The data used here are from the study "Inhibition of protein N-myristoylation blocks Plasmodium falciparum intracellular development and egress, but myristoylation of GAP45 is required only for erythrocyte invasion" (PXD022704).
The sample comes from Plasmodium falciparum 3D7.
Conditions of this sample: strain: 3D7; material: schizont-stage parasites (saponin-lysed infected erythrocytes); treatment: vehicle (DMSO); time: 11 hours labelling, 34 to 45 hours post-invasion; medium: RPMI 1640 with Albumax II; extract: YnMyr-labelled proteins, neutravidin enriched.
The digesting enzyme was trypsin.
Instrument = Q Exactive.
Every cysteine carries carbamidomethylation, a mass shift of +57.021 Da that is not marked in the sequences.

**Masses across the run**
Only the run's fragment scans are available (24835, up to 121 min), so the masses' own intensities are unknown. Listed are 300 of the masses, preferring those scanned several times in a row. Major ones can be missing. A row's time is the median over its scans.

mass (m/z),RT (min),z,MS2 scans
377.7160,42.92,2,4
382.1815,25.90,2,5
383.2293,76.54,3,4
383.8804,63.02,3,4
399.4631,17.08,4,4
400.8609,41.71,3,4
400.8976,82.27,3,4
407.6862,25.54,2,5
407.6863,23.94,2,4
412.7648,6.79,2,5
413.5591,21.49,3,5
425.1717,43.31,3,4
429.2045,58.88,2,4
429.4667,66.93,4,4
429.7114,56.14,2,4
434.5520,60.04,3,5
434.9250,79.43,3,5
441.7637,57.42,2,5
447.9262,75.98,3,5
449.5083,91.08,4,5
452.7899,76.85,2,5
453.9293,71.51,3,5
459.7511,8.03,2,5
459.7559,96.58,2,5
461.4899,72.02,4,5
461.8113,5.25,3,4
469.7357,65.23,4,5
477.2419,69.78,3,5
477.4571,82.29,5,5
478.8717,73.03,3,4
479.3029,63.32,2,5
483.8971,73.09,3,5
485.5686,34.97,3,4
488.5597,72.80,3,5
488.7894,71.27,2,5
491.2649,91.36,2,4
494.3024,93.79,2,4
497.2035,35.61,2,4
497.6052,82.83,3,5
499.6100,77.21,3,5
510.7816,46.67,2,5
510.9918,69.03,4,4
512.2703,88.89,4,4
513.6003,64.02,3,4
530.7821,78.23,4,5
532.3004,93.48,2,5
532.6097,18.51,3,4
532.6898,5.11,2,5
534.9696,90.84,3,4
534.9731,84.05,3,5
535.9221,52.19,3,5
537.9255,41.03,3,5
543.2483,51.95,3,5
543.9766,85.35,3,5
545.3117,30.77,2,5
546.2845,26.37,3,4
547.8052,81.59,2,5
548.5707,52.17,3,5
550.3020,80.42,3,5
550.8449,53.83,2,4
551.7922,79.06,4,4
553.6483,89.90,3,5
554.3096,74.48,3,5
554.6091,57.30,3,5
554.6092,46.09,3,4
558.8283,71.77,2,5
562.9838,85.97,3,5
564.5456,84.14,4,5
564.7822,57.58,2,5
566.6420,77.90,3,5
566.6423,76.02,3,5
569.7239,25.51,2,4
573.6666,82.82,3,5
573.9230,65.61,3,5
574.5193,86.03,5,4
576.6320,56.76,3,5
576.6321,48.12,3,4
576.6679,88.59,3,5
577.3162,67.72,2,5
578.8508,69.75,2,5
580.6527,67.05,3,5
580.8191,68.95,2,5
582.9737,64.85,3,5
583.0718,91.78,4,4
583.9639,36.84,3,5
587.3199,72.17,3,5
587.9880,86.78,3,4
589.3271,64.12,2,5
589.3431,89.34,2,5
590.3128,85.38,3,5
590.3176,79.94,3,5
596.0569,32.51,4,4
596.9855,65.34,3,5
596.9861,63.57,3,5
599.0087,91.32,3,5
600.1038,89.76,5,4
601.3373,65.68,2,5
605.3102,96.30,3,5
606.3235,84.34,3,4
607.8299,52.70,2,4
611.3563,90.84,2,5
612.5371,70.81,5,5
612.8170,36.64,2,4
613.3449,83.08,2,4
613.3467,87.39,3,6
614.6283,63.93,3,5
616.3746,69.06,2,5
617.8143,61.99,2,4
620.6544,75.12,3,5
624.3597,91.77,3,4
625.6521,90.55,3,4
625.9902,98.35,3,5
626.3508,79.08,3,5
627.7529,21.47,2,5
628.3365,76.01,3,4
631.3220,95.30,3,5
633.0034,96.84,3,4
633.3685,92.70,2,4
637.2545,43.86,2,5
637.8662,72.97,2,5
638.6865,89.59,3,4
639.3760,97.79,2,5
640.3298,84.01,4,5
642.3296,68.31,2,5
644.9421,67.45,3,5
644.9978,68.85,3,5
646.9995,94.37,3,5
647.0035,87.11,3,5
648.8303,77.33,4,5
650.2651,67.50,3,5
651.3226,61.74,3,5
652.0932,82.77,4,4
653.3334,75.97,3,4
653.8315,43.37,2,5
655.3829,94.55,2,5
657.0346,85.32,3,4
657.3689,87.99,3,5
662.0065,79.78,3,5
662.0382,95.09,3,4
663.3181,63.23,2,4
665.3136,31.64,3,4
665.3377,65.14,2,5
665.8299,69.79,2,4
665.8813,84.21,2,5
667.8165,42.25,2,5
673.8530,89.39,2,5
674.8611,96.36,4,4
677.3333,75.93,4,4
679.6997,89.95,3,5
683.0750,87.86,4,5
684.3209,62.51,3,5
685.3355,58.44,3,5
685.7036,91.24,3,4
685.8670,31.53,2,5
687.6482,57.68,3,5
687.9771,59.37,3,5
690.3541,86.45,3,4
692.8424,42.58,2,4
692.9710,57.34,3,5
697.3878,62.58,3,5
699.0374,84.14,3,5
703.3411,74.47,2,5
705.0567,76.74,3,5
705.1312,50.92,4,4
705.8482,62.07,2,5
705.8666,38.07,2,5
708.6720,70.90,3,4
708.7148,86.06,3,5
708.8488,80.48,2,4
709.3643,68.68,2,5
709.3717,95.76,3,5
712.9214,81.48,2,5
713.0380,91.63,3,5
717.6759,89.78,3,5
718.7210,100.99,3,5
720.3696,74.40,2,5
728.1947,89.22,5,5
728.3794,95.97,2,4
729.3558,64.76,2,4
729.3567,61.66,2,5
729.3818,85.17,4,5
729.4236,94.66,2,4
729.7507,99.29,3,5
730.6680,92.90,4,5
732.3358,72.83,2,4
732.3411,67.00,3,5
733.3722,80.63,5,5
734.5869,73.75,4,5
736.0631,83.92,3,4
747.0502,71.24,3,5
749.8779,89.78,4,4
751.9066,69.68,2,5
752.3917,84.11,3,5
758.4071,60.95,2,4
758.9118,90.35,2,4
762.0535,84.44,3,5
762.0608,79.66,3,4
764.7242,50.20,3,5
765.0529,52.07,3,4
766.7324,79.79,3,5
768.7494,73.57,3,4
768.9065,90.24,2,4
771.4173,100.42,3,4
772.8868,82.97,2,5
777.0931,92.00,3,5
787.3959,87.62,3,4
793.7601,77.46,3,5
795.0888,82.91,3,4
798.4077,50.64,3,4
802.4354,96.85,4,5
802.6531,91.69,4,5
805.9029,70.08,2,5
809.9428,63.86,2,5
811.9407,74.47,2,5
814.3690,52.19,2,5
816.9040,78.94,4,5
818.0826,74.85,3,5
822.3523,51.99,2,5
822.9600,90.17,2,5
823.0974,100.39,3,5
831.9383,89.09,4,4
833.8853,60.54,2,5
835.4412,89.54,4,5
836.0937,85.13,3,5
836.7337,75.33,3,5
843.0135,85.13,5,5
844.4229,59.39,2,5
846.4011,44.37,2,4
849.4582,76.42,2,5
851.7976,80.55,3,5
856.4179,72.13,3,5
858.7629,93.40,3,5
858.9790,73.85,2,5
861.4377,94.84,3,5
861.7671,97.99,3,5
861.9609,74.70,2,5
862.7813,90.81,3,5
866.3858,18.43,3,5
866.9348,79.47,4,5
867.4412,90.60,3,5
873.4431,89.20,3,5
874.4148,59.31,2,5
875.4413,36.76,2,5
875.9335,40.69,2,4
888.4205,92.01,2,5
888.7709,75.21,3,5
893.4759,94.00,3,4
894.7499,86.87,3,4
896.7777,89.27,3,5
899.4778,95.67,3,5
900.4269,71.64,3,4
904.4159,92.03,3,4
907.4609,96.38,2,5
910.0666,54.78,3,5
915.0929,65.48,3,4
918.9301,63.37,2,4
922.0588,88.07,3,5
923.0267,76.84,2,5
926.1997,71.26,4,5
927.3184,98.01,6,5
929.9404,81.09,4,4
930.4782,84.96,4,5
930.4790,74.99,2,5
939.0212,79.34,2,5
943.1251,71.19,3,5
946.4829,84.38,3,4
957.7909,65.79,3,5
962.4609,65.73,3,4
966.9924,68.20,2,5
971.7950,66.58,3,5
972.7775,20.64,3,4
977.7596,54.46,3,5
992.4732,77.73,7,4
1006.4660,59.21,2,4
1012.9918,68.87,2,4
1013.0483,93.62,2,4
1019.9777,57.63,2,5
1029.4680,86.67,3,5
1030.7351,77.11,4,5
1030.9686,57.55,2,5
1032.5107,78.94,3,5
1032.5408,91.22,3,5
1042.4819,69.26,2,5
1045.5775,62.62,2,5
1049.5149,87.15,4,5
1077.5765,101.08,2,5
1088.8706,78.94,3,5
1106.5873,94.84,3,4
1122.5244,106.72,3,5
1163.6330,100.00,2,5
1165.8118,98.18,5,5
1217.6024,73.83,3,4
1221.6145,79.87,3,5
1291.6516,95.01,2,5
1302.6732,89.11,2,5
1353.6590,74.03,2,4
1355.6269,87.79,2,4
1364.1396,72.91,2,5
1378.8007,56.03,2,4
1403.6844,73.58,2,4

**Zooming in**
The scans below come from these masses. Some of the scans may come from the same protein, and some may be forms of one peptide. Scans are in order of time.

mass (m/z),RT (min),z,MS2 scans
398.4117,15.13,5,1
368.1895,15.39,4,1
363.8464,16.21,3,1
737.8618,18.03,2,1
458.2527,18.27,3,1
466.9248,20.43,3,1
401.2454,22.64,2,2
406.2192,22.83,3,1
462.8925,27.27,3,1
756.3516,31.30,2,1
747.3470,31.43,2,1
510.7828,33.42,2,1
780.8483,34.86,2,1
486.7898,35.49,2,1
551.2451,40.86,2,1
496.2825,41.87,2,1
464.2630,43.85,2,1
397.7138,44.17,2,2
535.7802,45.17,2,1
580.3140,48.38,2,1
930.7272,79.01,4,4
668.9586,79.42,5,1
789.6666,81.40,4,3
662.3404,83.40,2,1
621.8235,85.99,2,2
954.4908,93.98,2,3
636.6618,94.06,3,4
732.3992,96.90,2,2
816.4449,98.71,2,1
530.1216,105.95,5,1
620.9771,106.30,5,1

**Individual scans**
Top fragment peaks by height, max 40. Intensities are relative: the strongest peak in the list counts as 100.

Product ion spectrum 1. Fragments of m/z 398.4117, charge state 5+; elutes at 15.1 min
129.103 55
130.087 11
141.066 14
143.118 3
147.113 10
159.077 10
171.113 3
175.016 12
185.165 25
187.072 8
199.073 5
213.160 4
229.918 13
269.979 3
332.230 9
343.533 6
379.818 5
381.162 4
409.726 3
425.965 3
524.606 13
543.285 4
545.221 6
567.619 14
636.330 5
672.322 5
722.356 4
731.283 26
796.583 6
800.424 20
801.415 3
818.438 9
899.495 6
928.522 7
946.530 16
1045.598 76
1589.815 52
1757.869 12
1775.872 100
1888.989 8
Matched peaks: none made
Best match: unknown

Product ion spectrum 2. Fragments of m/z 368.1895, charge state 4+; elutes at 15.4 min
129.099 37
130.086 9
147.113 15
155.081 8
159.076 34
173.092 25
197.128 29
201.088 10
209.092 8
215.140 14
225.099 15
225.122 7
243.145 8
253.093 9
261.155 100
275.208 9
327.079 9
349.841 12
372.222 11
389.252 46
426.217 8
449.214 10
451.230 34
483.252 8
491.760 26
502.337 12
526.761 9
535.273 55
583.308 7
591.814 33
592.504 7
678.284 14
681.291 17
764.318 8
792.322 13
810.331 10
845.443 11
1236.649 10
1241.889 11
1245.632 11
Matched peaks:
- 130.086: y1-17
- 147.113: y1
- 159.076: b2
- 275.208: y2
- 372.222: y3-17
- 389.252: y3
- 483.252: y8-17^2+
- 491.760: y8^2+
- 502.337: y4
- 526.761: y9-17^2+
- 535.273: y9^2+
- 583.308: y10-17^2+
- 591.814: y10^2+
- 845.443: y7
Best match: SAELSHDNNINKK - very high, 99%
From: Uncharacterized protein (PF3D7_1356100, Q8IDE1)

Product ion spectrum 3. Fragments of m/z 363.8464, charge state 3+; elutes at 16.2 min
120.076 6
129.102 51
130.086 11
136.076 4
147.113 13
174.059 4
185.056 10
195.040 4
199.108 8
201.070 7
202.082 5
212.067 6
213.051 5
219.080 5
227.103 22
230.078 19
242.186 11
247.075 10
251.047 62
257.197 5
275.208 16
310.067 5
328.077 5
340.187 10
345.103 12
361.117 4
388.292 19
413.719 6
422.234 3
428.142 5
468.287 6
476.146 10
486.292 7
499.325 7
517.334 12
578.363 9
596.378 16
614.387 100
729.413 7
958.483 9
Matched peaks:
- 129.102: y1-18
- 130.086: y1-17
- 147.113: y1
- 199.108: internal-PE-28
- 202.082: internal-DN-28
- 219.080: a2
- 227.103: internal-PE
- 230.078: internal-DN
- 242.186: internal-IK
- 247.075: b2
- 257.197: y2-18
- 275.208: y2
- 340.187: internal-PEI
- 345.103: internal-DND
- 361.117: b3
- 388.292: y3
- 413.719: y7-17^2+
- 422.234: y7^2+
- 476.146: b4
- 499.325: y4-18
- 517.334: y4
- 596.378: y5-18
- 614.387: y5
- 729.413: y6
- 958.483: y8
Best match: MDNDPEIKK - very high, 99%
From: Monocarboxylate transporter, putative (PF3D7_0926400, C0H564)

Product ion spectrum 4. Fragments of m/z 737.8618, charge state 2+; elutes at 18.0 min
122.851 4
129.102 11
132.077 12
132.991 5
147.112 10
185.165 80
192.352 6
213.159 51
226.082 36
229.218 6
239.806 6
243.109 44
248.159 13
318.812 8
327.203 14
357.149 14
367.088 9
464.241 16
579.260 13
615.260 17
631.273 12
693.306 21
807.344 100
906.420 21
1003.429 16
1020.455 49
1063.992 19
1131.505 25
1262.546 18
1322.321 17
Matched peaks:
- 129.102: y1-18
- 147.112: y1
- 185.165: a2
- 213.159: b2
- 243.109: internal-NQ
- 248.159: y2
- 327.203: b3
- 357.149: internal-NQN
- 464.241: y4
- 579.260: y5
- 693.306: y6
- 807.344: y7
- 906.420: y8
- 1003.429: y9-17
- 1020.455: y9
- 1131.505: y10-17
- 1262.546: y11
Best match: IVNQNVNNDDTTK - very high, 99%
From: GPI-anchored micronemal antigen (PF3D7_0828800, Q8IBB9)

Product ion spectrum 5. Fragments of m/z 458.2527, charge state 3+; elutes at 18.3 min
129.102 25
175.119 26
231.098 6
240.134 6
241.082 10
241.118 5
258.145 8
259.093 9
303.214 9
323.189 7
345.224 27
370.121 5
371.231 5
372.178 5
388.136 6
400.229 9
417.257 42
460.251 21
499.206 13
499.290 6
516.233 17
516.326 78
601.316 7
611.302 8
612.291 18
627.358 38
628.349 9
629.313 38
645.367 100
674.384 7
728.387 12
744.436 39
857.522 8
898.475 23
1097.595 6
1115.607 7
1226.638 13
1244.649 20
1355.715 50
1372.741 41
Matched peaks:
- 175.119: y1
- 231.098: internal-EE-28
- 240.134: b2-18
- 241.082: internal-EE-18
- 241.118: b2-17
- 258.145: b2
- 259.093: internal-EE
- 303.214: y2
- 323.189: y5^2+
- 372.178: internal-EEL
- 388.136: internal-EEE
- 400.229: y3-17
- 417.257: y3
- 499.206: b4-17
- 516.233: b4
- 516.326: y4
- 601.316: a5
- 611.302: b5-18
- 612.291: b5-17
- 627.358: y5-18
- 629.313: b5
- 645.367: y5
- 728.387: b6
- 744.436: y6
- 857.522: y7
- 1097.595: y9-18
- 1115.607: y9
- 1226.638: y10-18
- 1244.649: y10
- 1372.741: p
Best match: KEEELVEVNKR - very high, 99%
From: Circumsporozoite protein-related antigen (P04923) (or a close relative)

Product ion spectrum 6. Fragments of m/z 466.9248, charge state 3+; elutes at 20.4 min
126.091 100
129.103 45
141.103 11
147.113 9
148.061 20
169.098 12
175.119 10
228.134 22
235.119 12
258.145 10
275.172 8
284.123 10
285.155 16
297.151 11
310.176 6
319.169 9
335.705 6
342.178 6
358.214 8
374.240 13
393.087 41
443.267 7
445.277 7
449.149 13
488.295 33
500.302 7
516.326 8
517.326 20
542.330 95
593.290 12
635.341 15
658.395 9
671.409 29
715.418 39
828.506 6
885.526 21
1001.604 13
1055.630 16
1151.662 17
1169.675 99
Matched peaks:
- 129.103: y1-18
- 147.113: y1
- 258.145: y2-17
- 275.172: y2
- 374.240: y3
- 445.277: y4
- 542.330: y5
Best match: IKTQGDVDPAVQK - high, 90%
From: Ring-exported protein 1 (PF3D7_0935900, Q8I2G1)

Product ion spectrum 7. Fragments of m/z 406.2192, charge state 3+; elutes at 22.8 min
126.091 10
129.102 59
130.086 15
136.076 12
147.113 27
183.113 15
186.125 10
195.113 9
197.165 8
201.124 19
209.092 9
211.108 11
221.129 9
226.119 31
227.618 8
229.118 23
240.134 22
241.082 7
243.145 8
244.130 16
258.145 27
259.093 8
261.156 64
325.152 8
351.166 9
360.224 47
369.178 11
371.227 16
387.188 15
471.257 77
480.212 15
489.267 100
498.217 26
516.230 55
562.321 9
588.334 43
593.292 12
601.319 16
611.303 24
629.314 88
Compared with scan 5, this peptide measures about 156.10 Da lighter. Shared peaks include that scan's b2, b4 and b5. Shifted by that mass: that scan's y2 to 147.113 (y1 here), y3 to 261.156 (y2 here), y4 to 360.224 (y3 here), y5 to 489.267 (y4 here), y6 to 588.334 (y5 here).
Matched peaks:
- 129.102: y1-18
- 130.086: y1-17
- 147.113: y1
- 201.124: internal-VE-28
- 211.108: internal-VE-18
- 229.118: internal-VE
- 240.134: b2-18
- 241.082: internal-EE-18
- 243.145: y2-18
- 244.130: y2-17
- 258.145: b2
- 259.093: internal-EE
- 261.156: y2
- 360.224: y3
- 369.178: b3-18
- 387.188: b3
- 471.257: y4-18
- 489.267: y4
- 498.217: b4-18
- 516.230: b4
- 588.334: y5
- 601.319: a5
- 611.303: b5-18
- 629.314: b5
Best match: KEEELVEVNK - very high, 98%
From: Circumsporozoite protein-related antigen (P04923) (or a close relative)

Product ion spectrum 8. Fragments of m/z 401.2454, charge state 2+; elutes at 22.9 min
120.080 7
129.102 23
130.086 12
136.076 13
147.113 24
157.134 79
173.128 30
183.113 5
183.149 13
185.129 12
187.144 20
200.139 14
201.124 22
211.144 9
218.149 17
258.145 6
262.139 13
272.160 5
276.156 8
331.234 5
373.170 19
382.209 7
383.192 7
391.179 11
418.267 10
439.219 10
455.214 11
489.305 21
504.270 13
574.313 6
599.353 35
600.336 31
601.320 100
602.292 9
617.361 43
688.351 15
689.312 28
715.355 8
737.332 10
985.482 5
Matched peaks: none made
Best match: no confident match

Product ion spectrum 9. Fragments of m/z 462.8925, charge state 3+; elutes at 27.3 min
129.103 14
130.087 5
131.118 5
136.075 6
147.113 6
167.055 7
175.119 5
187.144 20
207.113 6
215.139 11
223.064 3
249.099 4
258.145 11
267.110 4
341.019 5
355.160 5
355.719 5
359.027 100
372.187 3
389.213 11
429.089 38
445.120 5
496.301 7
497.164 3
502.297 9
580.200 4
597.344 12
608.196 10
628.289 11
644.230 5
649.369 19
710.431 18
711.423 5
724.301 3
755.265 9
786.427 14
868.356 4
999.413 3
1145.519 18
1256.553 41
Matched peaks:
- 129.103: y1-18
- 130.087: y1-17
- 147.113: y1
- 258.145: y2-17
- 372.187: y3-17
- 389.213: y3
- 497.164: internal-DDEH
- 502.297: y4
- 628.289: y10-18^2+
- 649.369: y5
- 786.427: y6
- 868.356: b7-17
- 1145.519: y9
- 1256.553: y10-17
Best match: IQDDEHFINQK - very high, 99%
From: Uncharacterized protein (PF3D7_1356100, Q8IDE1)

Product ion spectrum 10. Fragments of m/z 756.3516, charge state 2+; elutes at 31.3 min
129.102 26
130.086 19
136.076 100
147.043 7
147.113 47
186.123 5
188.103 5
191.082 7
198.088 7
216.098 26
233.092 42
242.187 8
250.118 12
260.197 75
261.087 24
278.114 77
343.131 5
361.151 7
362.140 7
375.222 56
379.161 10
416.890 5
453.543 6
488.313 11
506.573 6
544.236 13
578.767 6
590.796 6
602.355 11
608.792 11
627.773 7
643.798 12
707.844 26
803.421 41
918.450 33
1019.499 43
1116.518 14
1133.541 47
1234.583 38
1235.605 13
Matched peaks:
- 129.102: y1-18
- 130.086: y1-17
- 136.076: imm(Y)
- 147.113: y1
- 188.103: internal-NT-28
- 198.088: internal-NT-18
- 216.098: internal-NT
- 242.187: y2-18
- 250.118: a2
- 260.197: y2
- 261.087: b2-17
- 278.114: b2
- 361.151: b3-18
- 362.140: b3-17
- 375.222: y3
- 379.161: b3
- 488.313: y4
- 602.355: y5
- 608.792: y11-18^2+
- 803.421: y7
- 918.450: y8
- 1019.499: y9
- 1116.518: y10-17
- 1133.541: y10
- 1234.583: y11
Best match: YNTNTDSNNIDIK - very high, 99%
From: Monocarboxylate transporter, putative (PF3D7_0926400, C0H564)

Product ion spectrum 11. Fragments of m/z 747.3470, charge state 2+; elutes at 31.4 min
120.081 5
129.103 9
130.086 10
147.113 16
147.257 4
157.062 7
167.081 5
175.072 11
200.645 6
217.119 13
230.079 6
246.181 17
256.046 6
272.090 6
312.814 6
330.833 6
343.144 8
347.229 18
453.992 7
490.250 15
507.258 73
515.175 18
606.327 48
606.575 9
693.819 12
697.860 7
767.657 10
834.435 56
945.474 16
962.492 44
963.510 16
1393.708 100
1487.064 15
Matched peaks: none made
Best match: unknown

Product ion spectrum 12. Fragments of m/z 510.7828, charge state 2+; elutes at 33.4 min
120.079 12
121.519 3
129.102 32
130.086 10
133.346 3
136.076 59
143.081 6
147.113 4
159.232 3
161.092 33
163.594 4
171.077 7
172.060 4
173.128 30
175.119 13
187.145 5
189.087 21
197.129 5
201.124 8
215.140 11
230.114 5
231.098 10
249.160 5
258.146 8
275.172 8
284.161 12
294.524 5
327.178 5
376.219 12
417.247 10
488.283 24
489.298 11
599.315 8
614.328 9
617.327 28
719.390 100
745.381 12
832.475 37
Matched peaks:
- 129.102: y1-18
- 130.086: y1-17
- 147.113: y1
- 161.092: a2
- 171.077: b2-18
- 173.128: internal-SI-28
- 187.145: internal-IT-28
- 189.087: b2
- 197.129: internal-IT-18
- 201.124: internal-SI
- 215.140: internal-IT
- 230.114: internal-TQ
- 231.098: internal-TE
- 258.146: y2-17
- 275.172: y2
- 284.161: b3-18
- 376.219: y3
- 489.298: y4
- 719.390: y6
- 832.475: y7
Best match: TSITELTQK - very high, 99%
From: GPI-anchored micronemal antigen (PF3D7_0828800, Q8IBB9)

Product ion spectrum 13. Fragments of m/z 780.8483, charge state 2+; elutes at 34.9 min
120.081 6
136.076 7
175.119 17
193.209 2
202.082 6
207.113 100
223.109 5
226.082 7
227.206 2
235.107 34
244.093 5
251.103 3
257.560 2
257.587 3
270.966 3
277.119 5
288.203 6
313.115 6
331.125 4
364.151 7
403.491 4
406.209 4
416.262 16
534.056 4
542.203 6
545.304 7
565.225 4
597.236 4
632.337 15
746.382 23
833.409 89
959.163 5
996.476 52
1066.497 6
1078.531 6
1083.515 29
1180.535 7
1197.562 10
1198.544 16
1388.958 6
Matched peaks:
- 120.081: imm(F)
- 136.076: imm(Y)
- 175.119: y1
- 202.082: internal-NS
- 207.113: a2
- 223.109: internal-SY-28
- 226.082: internal-EN-18
- 235.107: b2
- 244.093: internal-EN
- 251.103: internal-SY
- 277.119: internal-FE
- 288.203: y2
- 313.115: internal-ENS-18
- 331.125: internal-ENS
- 364.151: b3
- 416.262: y3
- 545.304: y4
- 565.225: b5
- 632.337: y5
- 746.382: y6
- 833.409: y7
- 996.476: y8
- 1066.497: y9-17
- 1083.515: y9
- 1180.535: y10-17
- 1197.562: y10
Best match: SFENSYSNSEQIR - very high, 99%
From: Uncharacterized protein (PF3D7_1356100, Q8IDE1)

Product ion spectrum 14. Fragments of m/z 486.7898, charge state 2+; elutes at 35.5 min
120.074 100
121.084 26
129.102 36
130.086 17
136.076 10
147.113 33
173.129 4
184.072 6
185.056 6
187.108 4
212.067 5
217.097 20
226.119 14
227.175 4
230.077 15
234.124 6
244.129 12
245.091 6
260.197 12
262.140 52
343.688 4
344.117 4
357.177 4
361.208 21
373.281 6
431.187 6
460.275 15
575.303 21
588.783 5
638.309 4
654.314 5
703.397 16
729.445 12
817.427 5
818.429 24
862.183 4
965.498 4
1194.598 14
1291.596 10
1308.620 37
Matched peaks:
- 129.102: y1-18
- 130.086: y1-17
- 147.113: y1
- 226.119: b2-18
- 244.129: b2
- 260.197: y2
- 373.281: y3
- 729.445: y6
Best match: KDIENILK - moderate, 65%; none of these - very low, 35%
From: Zinc finger protein, putative (PF3D7_1450400, Q8IKX2), if the peptide is right
Looks chimeric with: FNNNFDKDVVDK, charge 3, m/z 485.57; its peaks: y2 262.140, y3 361.208, y4 460.275, y5 575.303, y6 703.397, y7 818.429, y8 965.498

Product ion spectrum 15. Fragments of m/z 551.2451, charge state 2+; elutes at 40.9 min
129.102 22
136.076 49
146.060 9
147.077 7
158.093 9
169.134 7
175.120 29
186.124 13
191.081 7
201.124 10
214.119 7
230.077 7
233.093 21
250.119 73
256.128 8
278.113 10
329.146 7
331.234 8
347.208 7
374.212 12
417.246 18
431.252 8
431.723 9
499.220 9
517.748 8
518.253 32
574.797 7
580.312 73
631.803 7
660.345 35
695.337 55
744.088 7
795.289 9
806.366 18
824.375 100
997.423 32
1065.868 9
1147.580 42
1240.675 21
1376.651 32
Matched peaks:
- 136.076: imm(Y)
- 158.093: y1-17
- 175.120: y1
- 250.119: a2
- 278.113: b2
- 417.246: y3
- 580.312: y4
- 695.337: y5
- 806.366: y6-18
- 824.375: y6
Best match: NYEDYIER - very high, 99%
From: choline-phosphate cytidylyltransferase (PF3D7_1316600, Q8IEE9)

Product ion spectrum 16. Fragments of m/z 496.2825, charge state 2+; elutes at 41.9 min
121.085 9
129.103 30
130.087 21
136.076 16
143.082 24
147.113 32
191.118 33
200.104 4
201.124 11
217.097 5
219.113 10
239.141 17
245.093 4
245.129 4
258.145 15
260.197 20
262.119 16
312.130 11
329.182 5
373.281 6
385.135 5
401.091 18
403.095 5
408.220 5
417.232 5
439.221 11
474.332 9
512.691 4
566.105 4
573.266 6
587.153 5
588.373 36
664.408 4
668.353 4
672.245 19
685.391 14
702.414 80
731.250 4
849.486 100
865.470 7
Matched peaks:
- 129.103: y1-18
- 130.087: y1-17
- 143.082: b2
- 147.113: y1
- 191.118: internal-AF-28
- 219.113: internal-AF
- 260.197: y2
- 262.119: internal-FN
- 329.182: internal-NTL
- 373.281: y3
- 474.332: y4
- 588.373: y5
- 685.391: y6-17
- 702.414: y6
- 849.486: y7
Best match: AAFNNTLLK - very high, 99%
From: GPI-anchored micronemal antigen (PF3D7_0828800, Q8IBB9)

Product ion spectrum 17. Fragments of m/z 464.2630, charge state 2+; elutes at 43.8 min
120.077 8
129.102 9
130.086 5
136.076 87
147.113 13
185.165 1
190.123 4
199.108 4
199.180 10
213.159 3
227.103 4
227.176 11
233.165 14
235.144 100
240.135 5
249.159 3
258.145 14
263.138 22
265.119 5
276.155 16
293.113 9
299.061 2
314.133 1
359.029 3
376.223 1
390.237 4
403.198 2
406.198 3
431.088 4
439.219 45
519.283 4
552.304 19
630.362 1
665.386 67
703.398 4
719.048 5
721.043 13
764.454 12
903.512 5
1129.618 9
Matched peaks:
- 129.102: y1-18
- 130.086: y1-17
- 136.076: imm(Y)
- 147.113: y1
- 185.165: internal-VL-28
- 199.180: internal-LI-28
- 213.159: internal-VL
- 227.176: internal-LI
- 235.144: a2
- 258.145: y2-18
- 263.138: b2
- 265.119: internal-YE-28
- 276.155: y2
- 293.113: internal-YE
- 376.223: b3
- 390.237: internal-LIY
- 406.198: internal-IYE
- 439.219: y3
- 519.283: internal-LIYE
- 552.304: y4
- 665.386: y5
- 764.454: y6
Best match: YVLIYEK - very high, 99%
From: GPI-anchored micronemal antigen (PF3D7_0828800, Q8IBB9)

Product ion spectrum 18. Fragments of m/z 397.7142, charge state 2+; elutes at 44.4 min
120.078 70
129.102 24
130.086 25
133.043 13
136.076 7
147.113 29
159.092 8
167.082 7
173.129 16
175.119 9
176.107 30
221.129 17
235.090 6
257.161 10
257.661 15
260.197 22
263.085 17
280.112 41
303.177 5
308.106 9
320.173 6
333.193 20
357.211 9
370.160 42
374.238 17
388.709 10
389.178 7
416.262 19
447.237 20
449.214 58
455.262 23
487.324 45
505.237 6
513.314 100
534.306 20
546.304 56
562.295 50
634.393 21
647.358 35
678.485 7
Matched peaks: none made
Best match: unidentified

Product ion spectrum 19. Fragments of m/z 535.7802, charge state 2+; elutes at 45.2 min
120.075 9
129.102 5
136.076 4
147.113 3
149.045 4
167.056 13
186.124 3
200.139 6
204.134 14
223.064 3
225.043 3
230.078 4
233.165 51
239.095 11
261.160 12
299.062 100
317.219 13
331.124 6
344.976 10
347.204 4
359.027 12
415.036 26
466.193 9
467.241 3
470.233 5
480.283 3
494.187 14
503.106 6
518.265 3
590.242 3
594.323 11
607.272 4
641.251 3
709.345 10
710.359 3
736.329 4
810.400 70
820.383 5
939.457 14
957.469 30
Matched peaks:
- 129.102: y1-18
- 136.076: imm(Y)
- 147.113: y1
- 186.124: y2-18
- 204.134: y2
- 230.078: internal-DN
- 233.165: a2
- 261.160: b2
- 317.219: y3
- 331.124: internal-TDN
- 470.233: y8-18^2+
- 480.283: y4
- 494.187: internal-TDNY
- 594.323: y5
- 736.329: b6-18
- 810.400: y7
- 939.457: y8-18
- 957.469: y8
Best match: IFTDNYIGK - very high, 99%
From: Monocarboxylate transporter, putative (PF3D7_0926400, C0H564)

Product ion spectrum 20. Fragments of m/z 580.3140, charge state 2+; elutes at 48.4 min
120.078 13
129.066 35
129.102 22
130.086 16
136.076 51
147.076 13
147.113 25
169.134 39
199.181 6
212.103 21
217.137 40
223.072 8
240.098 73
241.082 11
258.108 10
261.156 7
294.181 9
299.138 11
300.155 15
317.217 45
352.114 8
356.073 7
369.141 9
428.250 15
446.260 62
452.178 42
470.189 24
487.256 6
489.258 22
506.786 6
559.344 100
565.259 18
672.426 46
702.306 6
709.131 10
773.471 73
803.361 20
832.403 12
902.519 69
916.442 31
Matched peaks:
- 129.102: y1-18
- 130.086: y1-17
- 147.113: y1
- 240.098: b2-18
- 241.082: b2-17
- 258.108: b2
- 300.155: internal-IEG
- 317.217: y3
- 369.141: b3-18
- 428.250: y4-18
- 446.260: y4
- 470.189: b4-18
- 506.786: y9-18^2+
- 559.344: y5
- 672.426: y6
- 773.471: y7
- 902.519: y8
Best match: EQETLIEGLK - very high, 99%
From: Uncharacterized protein (PF3D7_1356100, Q8IDE1)

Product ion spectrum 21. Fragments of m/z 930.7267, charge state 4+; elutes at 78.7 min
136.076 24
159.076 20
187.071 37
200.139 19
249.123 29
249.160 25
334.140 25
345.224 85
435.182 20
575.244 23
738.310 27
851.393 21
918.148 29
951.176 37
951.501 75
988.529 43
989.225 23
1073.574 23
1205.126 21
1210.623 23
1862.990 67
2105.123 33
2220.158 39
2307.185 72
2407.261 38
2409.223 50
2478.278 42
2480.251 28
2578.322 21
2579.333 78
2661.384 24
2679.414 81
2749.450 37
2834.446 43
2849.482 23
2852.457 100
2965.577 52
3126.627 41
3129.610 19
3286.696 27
Matched peaks: none made
Best match: no peptide assigned

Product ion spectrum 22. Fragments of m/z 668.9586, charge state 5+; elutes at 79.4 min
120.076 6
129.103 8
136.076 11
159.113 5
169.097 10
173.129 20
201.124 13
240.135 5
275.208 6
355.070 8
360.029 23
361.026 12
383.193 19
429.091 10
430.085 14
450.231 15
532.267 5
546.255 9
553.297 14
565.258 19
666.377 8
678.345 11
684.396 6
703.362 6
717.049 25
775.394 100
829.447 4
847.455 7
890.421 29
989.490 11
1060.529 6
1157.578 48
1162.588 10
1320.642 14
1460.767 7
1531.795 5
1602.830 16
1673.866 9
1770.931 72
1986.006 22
Matched peaks:
- 129.103: y1-18
- 169.097: b2-17
- 240.135: internal-APA
- 275.208: y2
- 703.362: y6
- 1162.588: y10
- 1460.767: y13
- 1531.795: y14
- 1602.830: y15
- 1673.866: y16
- 1770.931: y17
- 1986.006: y20
Best match: GKDIQSLLSNLSVGSAPAAAAQVTTEKPSEDKK - high, 90%
From: 60S acidic ribosomal protein P1, putative (PF3D7_1103100, Q8IIX0)
Looks chimeric with: SIAELGIYPAVDPLDSTSR, charge 3, m/z 668.68; its peaks: b2 201.124, y4 450.231, y5 565.258, y6 678.345, b7 684.396, y7 775.394, b8 847.455, y8 890.421, y9 989.490, y10 1060.529, y11 1157.578, y12 1320.642

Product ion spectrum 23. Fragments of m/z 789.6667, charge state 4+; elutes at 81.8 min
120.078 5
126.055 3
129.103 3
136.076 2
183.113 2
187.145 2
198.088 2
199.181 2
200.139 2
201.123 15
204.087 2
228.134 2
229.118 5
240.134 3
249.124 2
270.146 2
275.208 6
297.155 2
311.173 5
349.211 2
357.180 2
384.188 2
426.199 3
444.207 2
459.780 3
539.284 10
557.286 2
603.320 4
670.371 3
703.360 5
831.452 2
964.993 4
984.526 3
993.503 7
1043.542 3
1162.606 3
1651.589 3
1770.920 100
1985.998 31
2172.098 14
Relative to scan 22, the neutral mass is about 185.12 Da lighter. Recurring here: scan 22's y2, y6, y10, y17 and y20.
Matched peaks:
- 129.103: y1-18
- 200.139: internal-NL-28
- 201.123: a2
- 228.134: internal-NL
- 229.118: b2
- 240.134: internal-APA
- 275.208: y2
- 357.180: b3
- 426.199: b4-18
- 444.207: b4
- 539.284: b5-18
- 557.286: b5
- 670.371: b6
- 703.360: y6
- 831.452: y7
- 964.993: y19^2+
- 984.526: b9
- 993.503: y20^2+
- 1043.542: y9-18
- 1162.606: y10
- 1770.920: y17
- 1985.998: y20
- 2172.098: y22
Best match: DIQSLLSNLSVGSAPAAAAQVTTEKPSEDKK - high, 90%
From: 60S acidic ribosomal protein P1, putative (PF3D7_1103100, Q8IIX0)

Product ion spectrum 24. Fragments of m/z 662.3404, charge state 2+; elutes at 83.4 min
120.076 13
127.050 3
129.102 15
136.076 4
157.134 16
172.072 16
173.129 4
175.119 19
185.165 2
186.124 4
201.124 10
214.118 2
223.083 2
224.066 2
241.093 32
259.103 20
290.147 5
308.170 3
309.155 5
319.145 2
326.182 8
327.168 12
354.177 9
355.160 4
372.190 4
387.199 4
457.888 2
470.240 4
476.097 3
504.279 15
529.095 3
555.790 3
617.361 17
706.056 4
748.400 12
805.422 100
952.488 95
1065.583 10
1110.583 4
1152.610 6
Matched peaks:
- 172.072: b2
- 173.129: internal-SL-28
- 175.119: y1
- 201.124: internal-SL
- 241.093: b3-18
- 259.103: b3
- 290.147: y2
- 354.177: b4-18
- 355.160: b4-17
- 372.190: b4
- 504.279: y4
- 617.361: y5
- 748.400: y6
- 805.422: y7
- 952.488: y8
- 1065.583: y9
- 1152.610: y10
Best match: GNSLFGMLTLDR - very high, 99%
From: Monocarboxylate transporter, putative (PF3D7_0926400, C0H564)

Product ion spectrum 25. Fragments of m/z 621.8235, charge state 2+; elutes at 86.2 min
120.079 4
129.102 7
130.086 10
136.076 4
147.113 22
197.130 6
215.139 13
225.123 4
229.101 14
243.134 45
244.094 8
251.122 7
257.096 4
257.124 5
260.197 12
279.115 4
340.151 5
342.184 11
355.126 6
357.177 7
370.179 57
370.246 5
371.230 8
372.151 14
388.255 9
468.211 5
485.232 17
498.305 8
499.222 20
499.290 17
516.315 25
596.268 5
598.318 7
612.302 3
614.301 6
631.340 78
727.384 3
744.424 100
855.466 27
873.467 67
Matched peaks: none made
Best match: no reliable match

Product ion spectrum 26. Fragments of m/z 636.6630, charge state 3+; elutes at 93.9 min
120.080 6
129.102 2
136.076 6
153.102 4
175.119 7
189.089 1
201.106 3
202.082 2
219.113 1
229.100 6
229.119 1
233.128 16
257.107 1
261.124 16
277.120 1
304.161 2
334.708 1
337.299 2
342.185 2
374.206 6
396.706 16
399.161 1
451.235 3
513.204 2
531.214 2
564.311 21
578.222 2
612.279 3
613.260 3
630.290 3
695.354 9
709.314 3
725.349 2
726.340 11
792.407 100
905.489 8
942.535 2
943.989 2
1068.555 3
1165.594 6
Matched peaks:
- 120.080: imm(F)
- 136.076: imm(Y)
- 175.119: y1
- 201.106: internal-PM-28
- 202.082: b2
- 229.100: internal-PM
- 233.128: internal-PY-28
- 261.124: internal-PY
- 277.120: internal-FE
- 304.161: y2
- 342.185: internal-LPM
- 374.206: internal-LPY
- 396.706: y6^2+
- 451.235: y3
- 513.204: b5-18
- 531.214: b5
- 564.311: y4
- 612.279: b6-18
- 613.260: b6-17
- 630.290: b6
- 695.354: y5
- 725.349: b7-18
- 726.340: b7-17
- 792.407: y6
- 905.489: y7
- 1068.555: y8
- 1165.594: y9
Best match: NSNNTVLPYLPMLFER - very high, 99%
From: 60S acidic ribosomal protein P1, putative (PF3D7_1103100, Q8IIX0)

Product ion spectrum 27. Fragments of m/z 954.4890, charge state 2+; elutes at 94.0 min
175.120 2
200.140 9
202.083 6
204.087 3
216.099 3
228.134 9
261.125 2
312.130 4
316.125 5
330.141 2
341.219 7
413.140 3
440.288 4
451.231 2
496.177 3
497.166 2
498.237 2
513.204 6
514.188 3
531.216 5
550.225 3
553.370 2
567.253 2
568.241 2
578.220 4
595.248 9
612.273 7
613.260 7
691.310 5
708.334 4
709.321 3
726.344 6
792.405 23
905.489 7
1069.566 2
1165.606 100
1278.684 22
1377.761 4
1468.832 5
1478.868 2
The same neutral mass as scan 26, in a different charge state and at about the same time. Recurring here: scan 26's b2, b5, y1, y3, y6, y7 and y9.
Matched peaks:
- 175.120: y1
- 202.083: b2
- 216.099: internal-NT
- 261.125: internal-PY
- 312.130: internal-NNT-18
- 316.125: b3
- 330.141: internal-NNT
- 413.140: b4-17
- 451.231: y3
- 513.204: b5-18
- 514.188: b5-17
- 531.216: b5
- 612.273: b6-18
- 613.260: b6-17
- 726.344: b7-17
- 792.405: y6
- 905.489: y7
- 1165.606: y9
- 1278.684: y10
- 1377.761: y11
Best match: NSNNTVLPYLPMLFER - very high, 99%
From: 60S acidic ribosomal protein P1, putative (PF3D7_1103100, Q8IIX0)

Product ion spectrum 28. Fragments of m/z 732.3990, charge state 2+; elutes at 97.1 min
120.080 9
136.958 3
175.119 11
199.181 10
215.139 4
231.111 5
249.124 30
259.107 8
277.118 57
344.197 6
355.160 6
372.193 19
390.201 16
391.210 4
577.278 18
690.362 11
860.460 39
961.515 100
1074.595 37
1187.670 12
Matched peaks:
- 120.080: imm(F)
- 175.119: y1
- 215.139: internal-IT
- 249.124: a2
- 259.107: b2-18
- 277.118: b2
- 372.193: b3-18
- 390.201: b3
- 577.278: y4
- 690.362: y5
- 860.460: y7
- 961.515: y8
- 1074.595: y9
- 1187.670: y10
Best match: EFLITGILCELR - very high, 99%
From: GPI-anchored micronemal antigen (PF3D7_0828800, Q8IBB9)

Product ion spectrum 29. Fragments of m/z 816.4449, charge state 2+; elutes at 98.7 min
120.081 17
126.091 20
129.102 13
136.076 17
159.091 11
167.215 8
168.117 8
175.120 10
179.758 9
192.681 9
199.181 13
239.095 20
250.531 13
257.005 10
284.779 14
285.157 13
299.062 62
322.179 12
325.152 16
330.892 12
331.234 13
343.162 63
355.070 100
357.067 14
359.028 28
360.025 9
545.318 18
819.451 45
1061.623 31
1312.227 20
Matched peaks: none made
Best match: none found

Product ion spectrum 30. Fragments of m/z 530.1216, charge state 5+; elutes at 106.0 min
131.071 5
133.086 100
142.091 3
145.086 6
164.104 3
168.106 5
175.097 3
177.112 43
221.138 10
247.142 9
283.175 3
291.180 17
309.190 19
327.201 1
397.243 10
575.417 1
Matched peaks: none made
Best match: no peptide assigned

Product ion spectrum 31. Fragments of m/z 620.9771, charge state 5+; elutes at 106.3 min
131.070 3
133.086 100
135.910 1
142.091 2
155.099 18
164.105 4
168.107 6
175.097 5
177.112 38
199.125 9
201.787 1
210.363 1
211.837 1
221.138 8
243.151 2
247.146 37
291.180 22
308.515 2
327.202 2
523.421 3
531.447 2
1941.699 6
Matched peaks: none made
Best match: not identified

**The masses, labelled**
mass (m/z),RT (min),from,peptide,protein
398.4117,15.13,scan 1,unknown,-
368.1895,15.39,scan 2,SAELSHDNNINKK,Uncharacterized protein (Q8IDE1)
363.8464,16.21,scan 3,MDNDPEIKK,"Monocarboxylate transporter, putative (C0H564)"
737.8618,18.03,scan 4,IVNQNVNNDDTTK,GPI-anchored micronemal antigen (Q8IBB9)
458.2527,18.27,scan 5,KEEELVEVNKR,Circumsporozoite protein-related antigen (P04923) (or a close relative)
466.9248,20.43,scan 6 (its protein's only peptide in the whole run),IKTQGDVDPAVQK,Ring-exported protein 1 (Q8I2G1) (rests on one peptide)
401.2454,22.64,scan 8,unknown,-
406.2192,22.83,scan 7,KEEELVEVNK,Circumsporozoite protein-related antigen (P04923) (or a close relative)
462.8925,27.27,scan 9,IQDDEHFINQK,Uncharacterized protein (Q8IDE1)
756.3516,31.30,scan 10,YNTNTDSNNIDIK,"Monocarboxylate transporter, putative (C0H564)"
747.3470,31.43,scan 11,unknown,-
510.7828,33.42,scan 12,TSITELTQK,GPI-anchored micronemal antigen (Q8IBB9)
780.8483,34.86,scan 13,SFENSYSNSEQIR,Uncharacterized protein (Q8IDE1)
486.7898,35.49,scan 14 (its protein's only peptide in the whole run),KDIENILK (uncertain),"Zinc finger protein, putative (Q8IKX2), if the peptide is right (rests on one peptide)"
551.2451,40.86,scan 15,NYEDYIER,choline-phosphate cytidylyltransferase (Q8IEE9)
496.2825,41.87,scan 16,AAFNNTLLK,GPI-anchored micronemal antigen (Q8IBB9)
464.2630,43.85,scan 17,YVLIYEK,GPI-anchored micronemal antigen (Q8IBB9)
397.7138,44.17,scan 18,unknown,-
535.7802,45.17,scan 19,IFTDNYIGK,"Monocarboxylate transporter, putative (C0H564)"
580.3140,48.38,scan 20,EQETLIEGLK,Uncharacterized protein (Q8IDE1)
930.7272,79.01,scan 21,unknown,-
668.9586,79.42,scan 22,GKDIQSLLSNLSVGSAPAAAAQVTTEKPSEDKK,"60S acidic ribosomal protein P1, putative (Q8IIX0)"
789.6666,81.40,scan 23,DIQSLLSNLSVGSAPAAAAQVTTEKPSEDKK,"60S acidic ribosomal protein P1, putative (Q8IIX0)"
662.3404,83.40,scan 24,GNSLFGMLTLDR,"Monocarboxylate transporter, putative (C0H564)"
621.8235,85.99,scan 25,unknown,-
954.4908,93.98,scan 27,NSNNTVLPYLPMLFER,"60S acidic ribosomal protein P1, putative (Q8IIX0)"
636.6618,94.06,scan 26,NSNNTVLPYLPMLFER,"60S acidic ribosomal protein P1, putative (Q8IIX0)"
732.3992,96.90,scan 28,EFLITGILCELR,GPI-anchored micronemal antigen (Q8IBB9)
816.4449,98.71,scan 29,unknown,-
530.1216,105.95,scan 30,unknown,-
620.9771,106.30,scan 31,unknown,-

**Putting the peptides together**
- Scans 2, 9, 13 and 20: 4 peptides of Uncharacterized protein (PF3D7_1356100, Q8IDE1). These scans cover residues 422-431, 450-462, 708-720 and 837-847 of its 964 residues.
- Scans 3, 10, 19 and 24: 4 peptides of Monocarboxylate transporter, putative (PF3D7_0926400, C0H564). These scans cover residues 222-230, 269-281 and 320-340 of its 529 residues.
- Scans 4, 12, 16, 17 and 28: 5 peptides of GPI-anchored micronemal antigen (PF3D7_0828800, Q8IBB9). These scans cover residues 149-157, 203-211, 225-236, 354-366 and 614-620 of its 738 residues.
- Scans 5 and 7: 2 peptides of Circumsporozoite protein-related antigen (P04923). These scans cover residues 60-70 of its 162 residues. Each could also come from a close relative.
- Scans 22, 23, 26 and 27: 3 peptides of 60S acidic ribosomal protein P1, putative (PF3D7_1103100, Q8IIX0). These scans cover residues 44-59 and 63-95 of its 118 residues.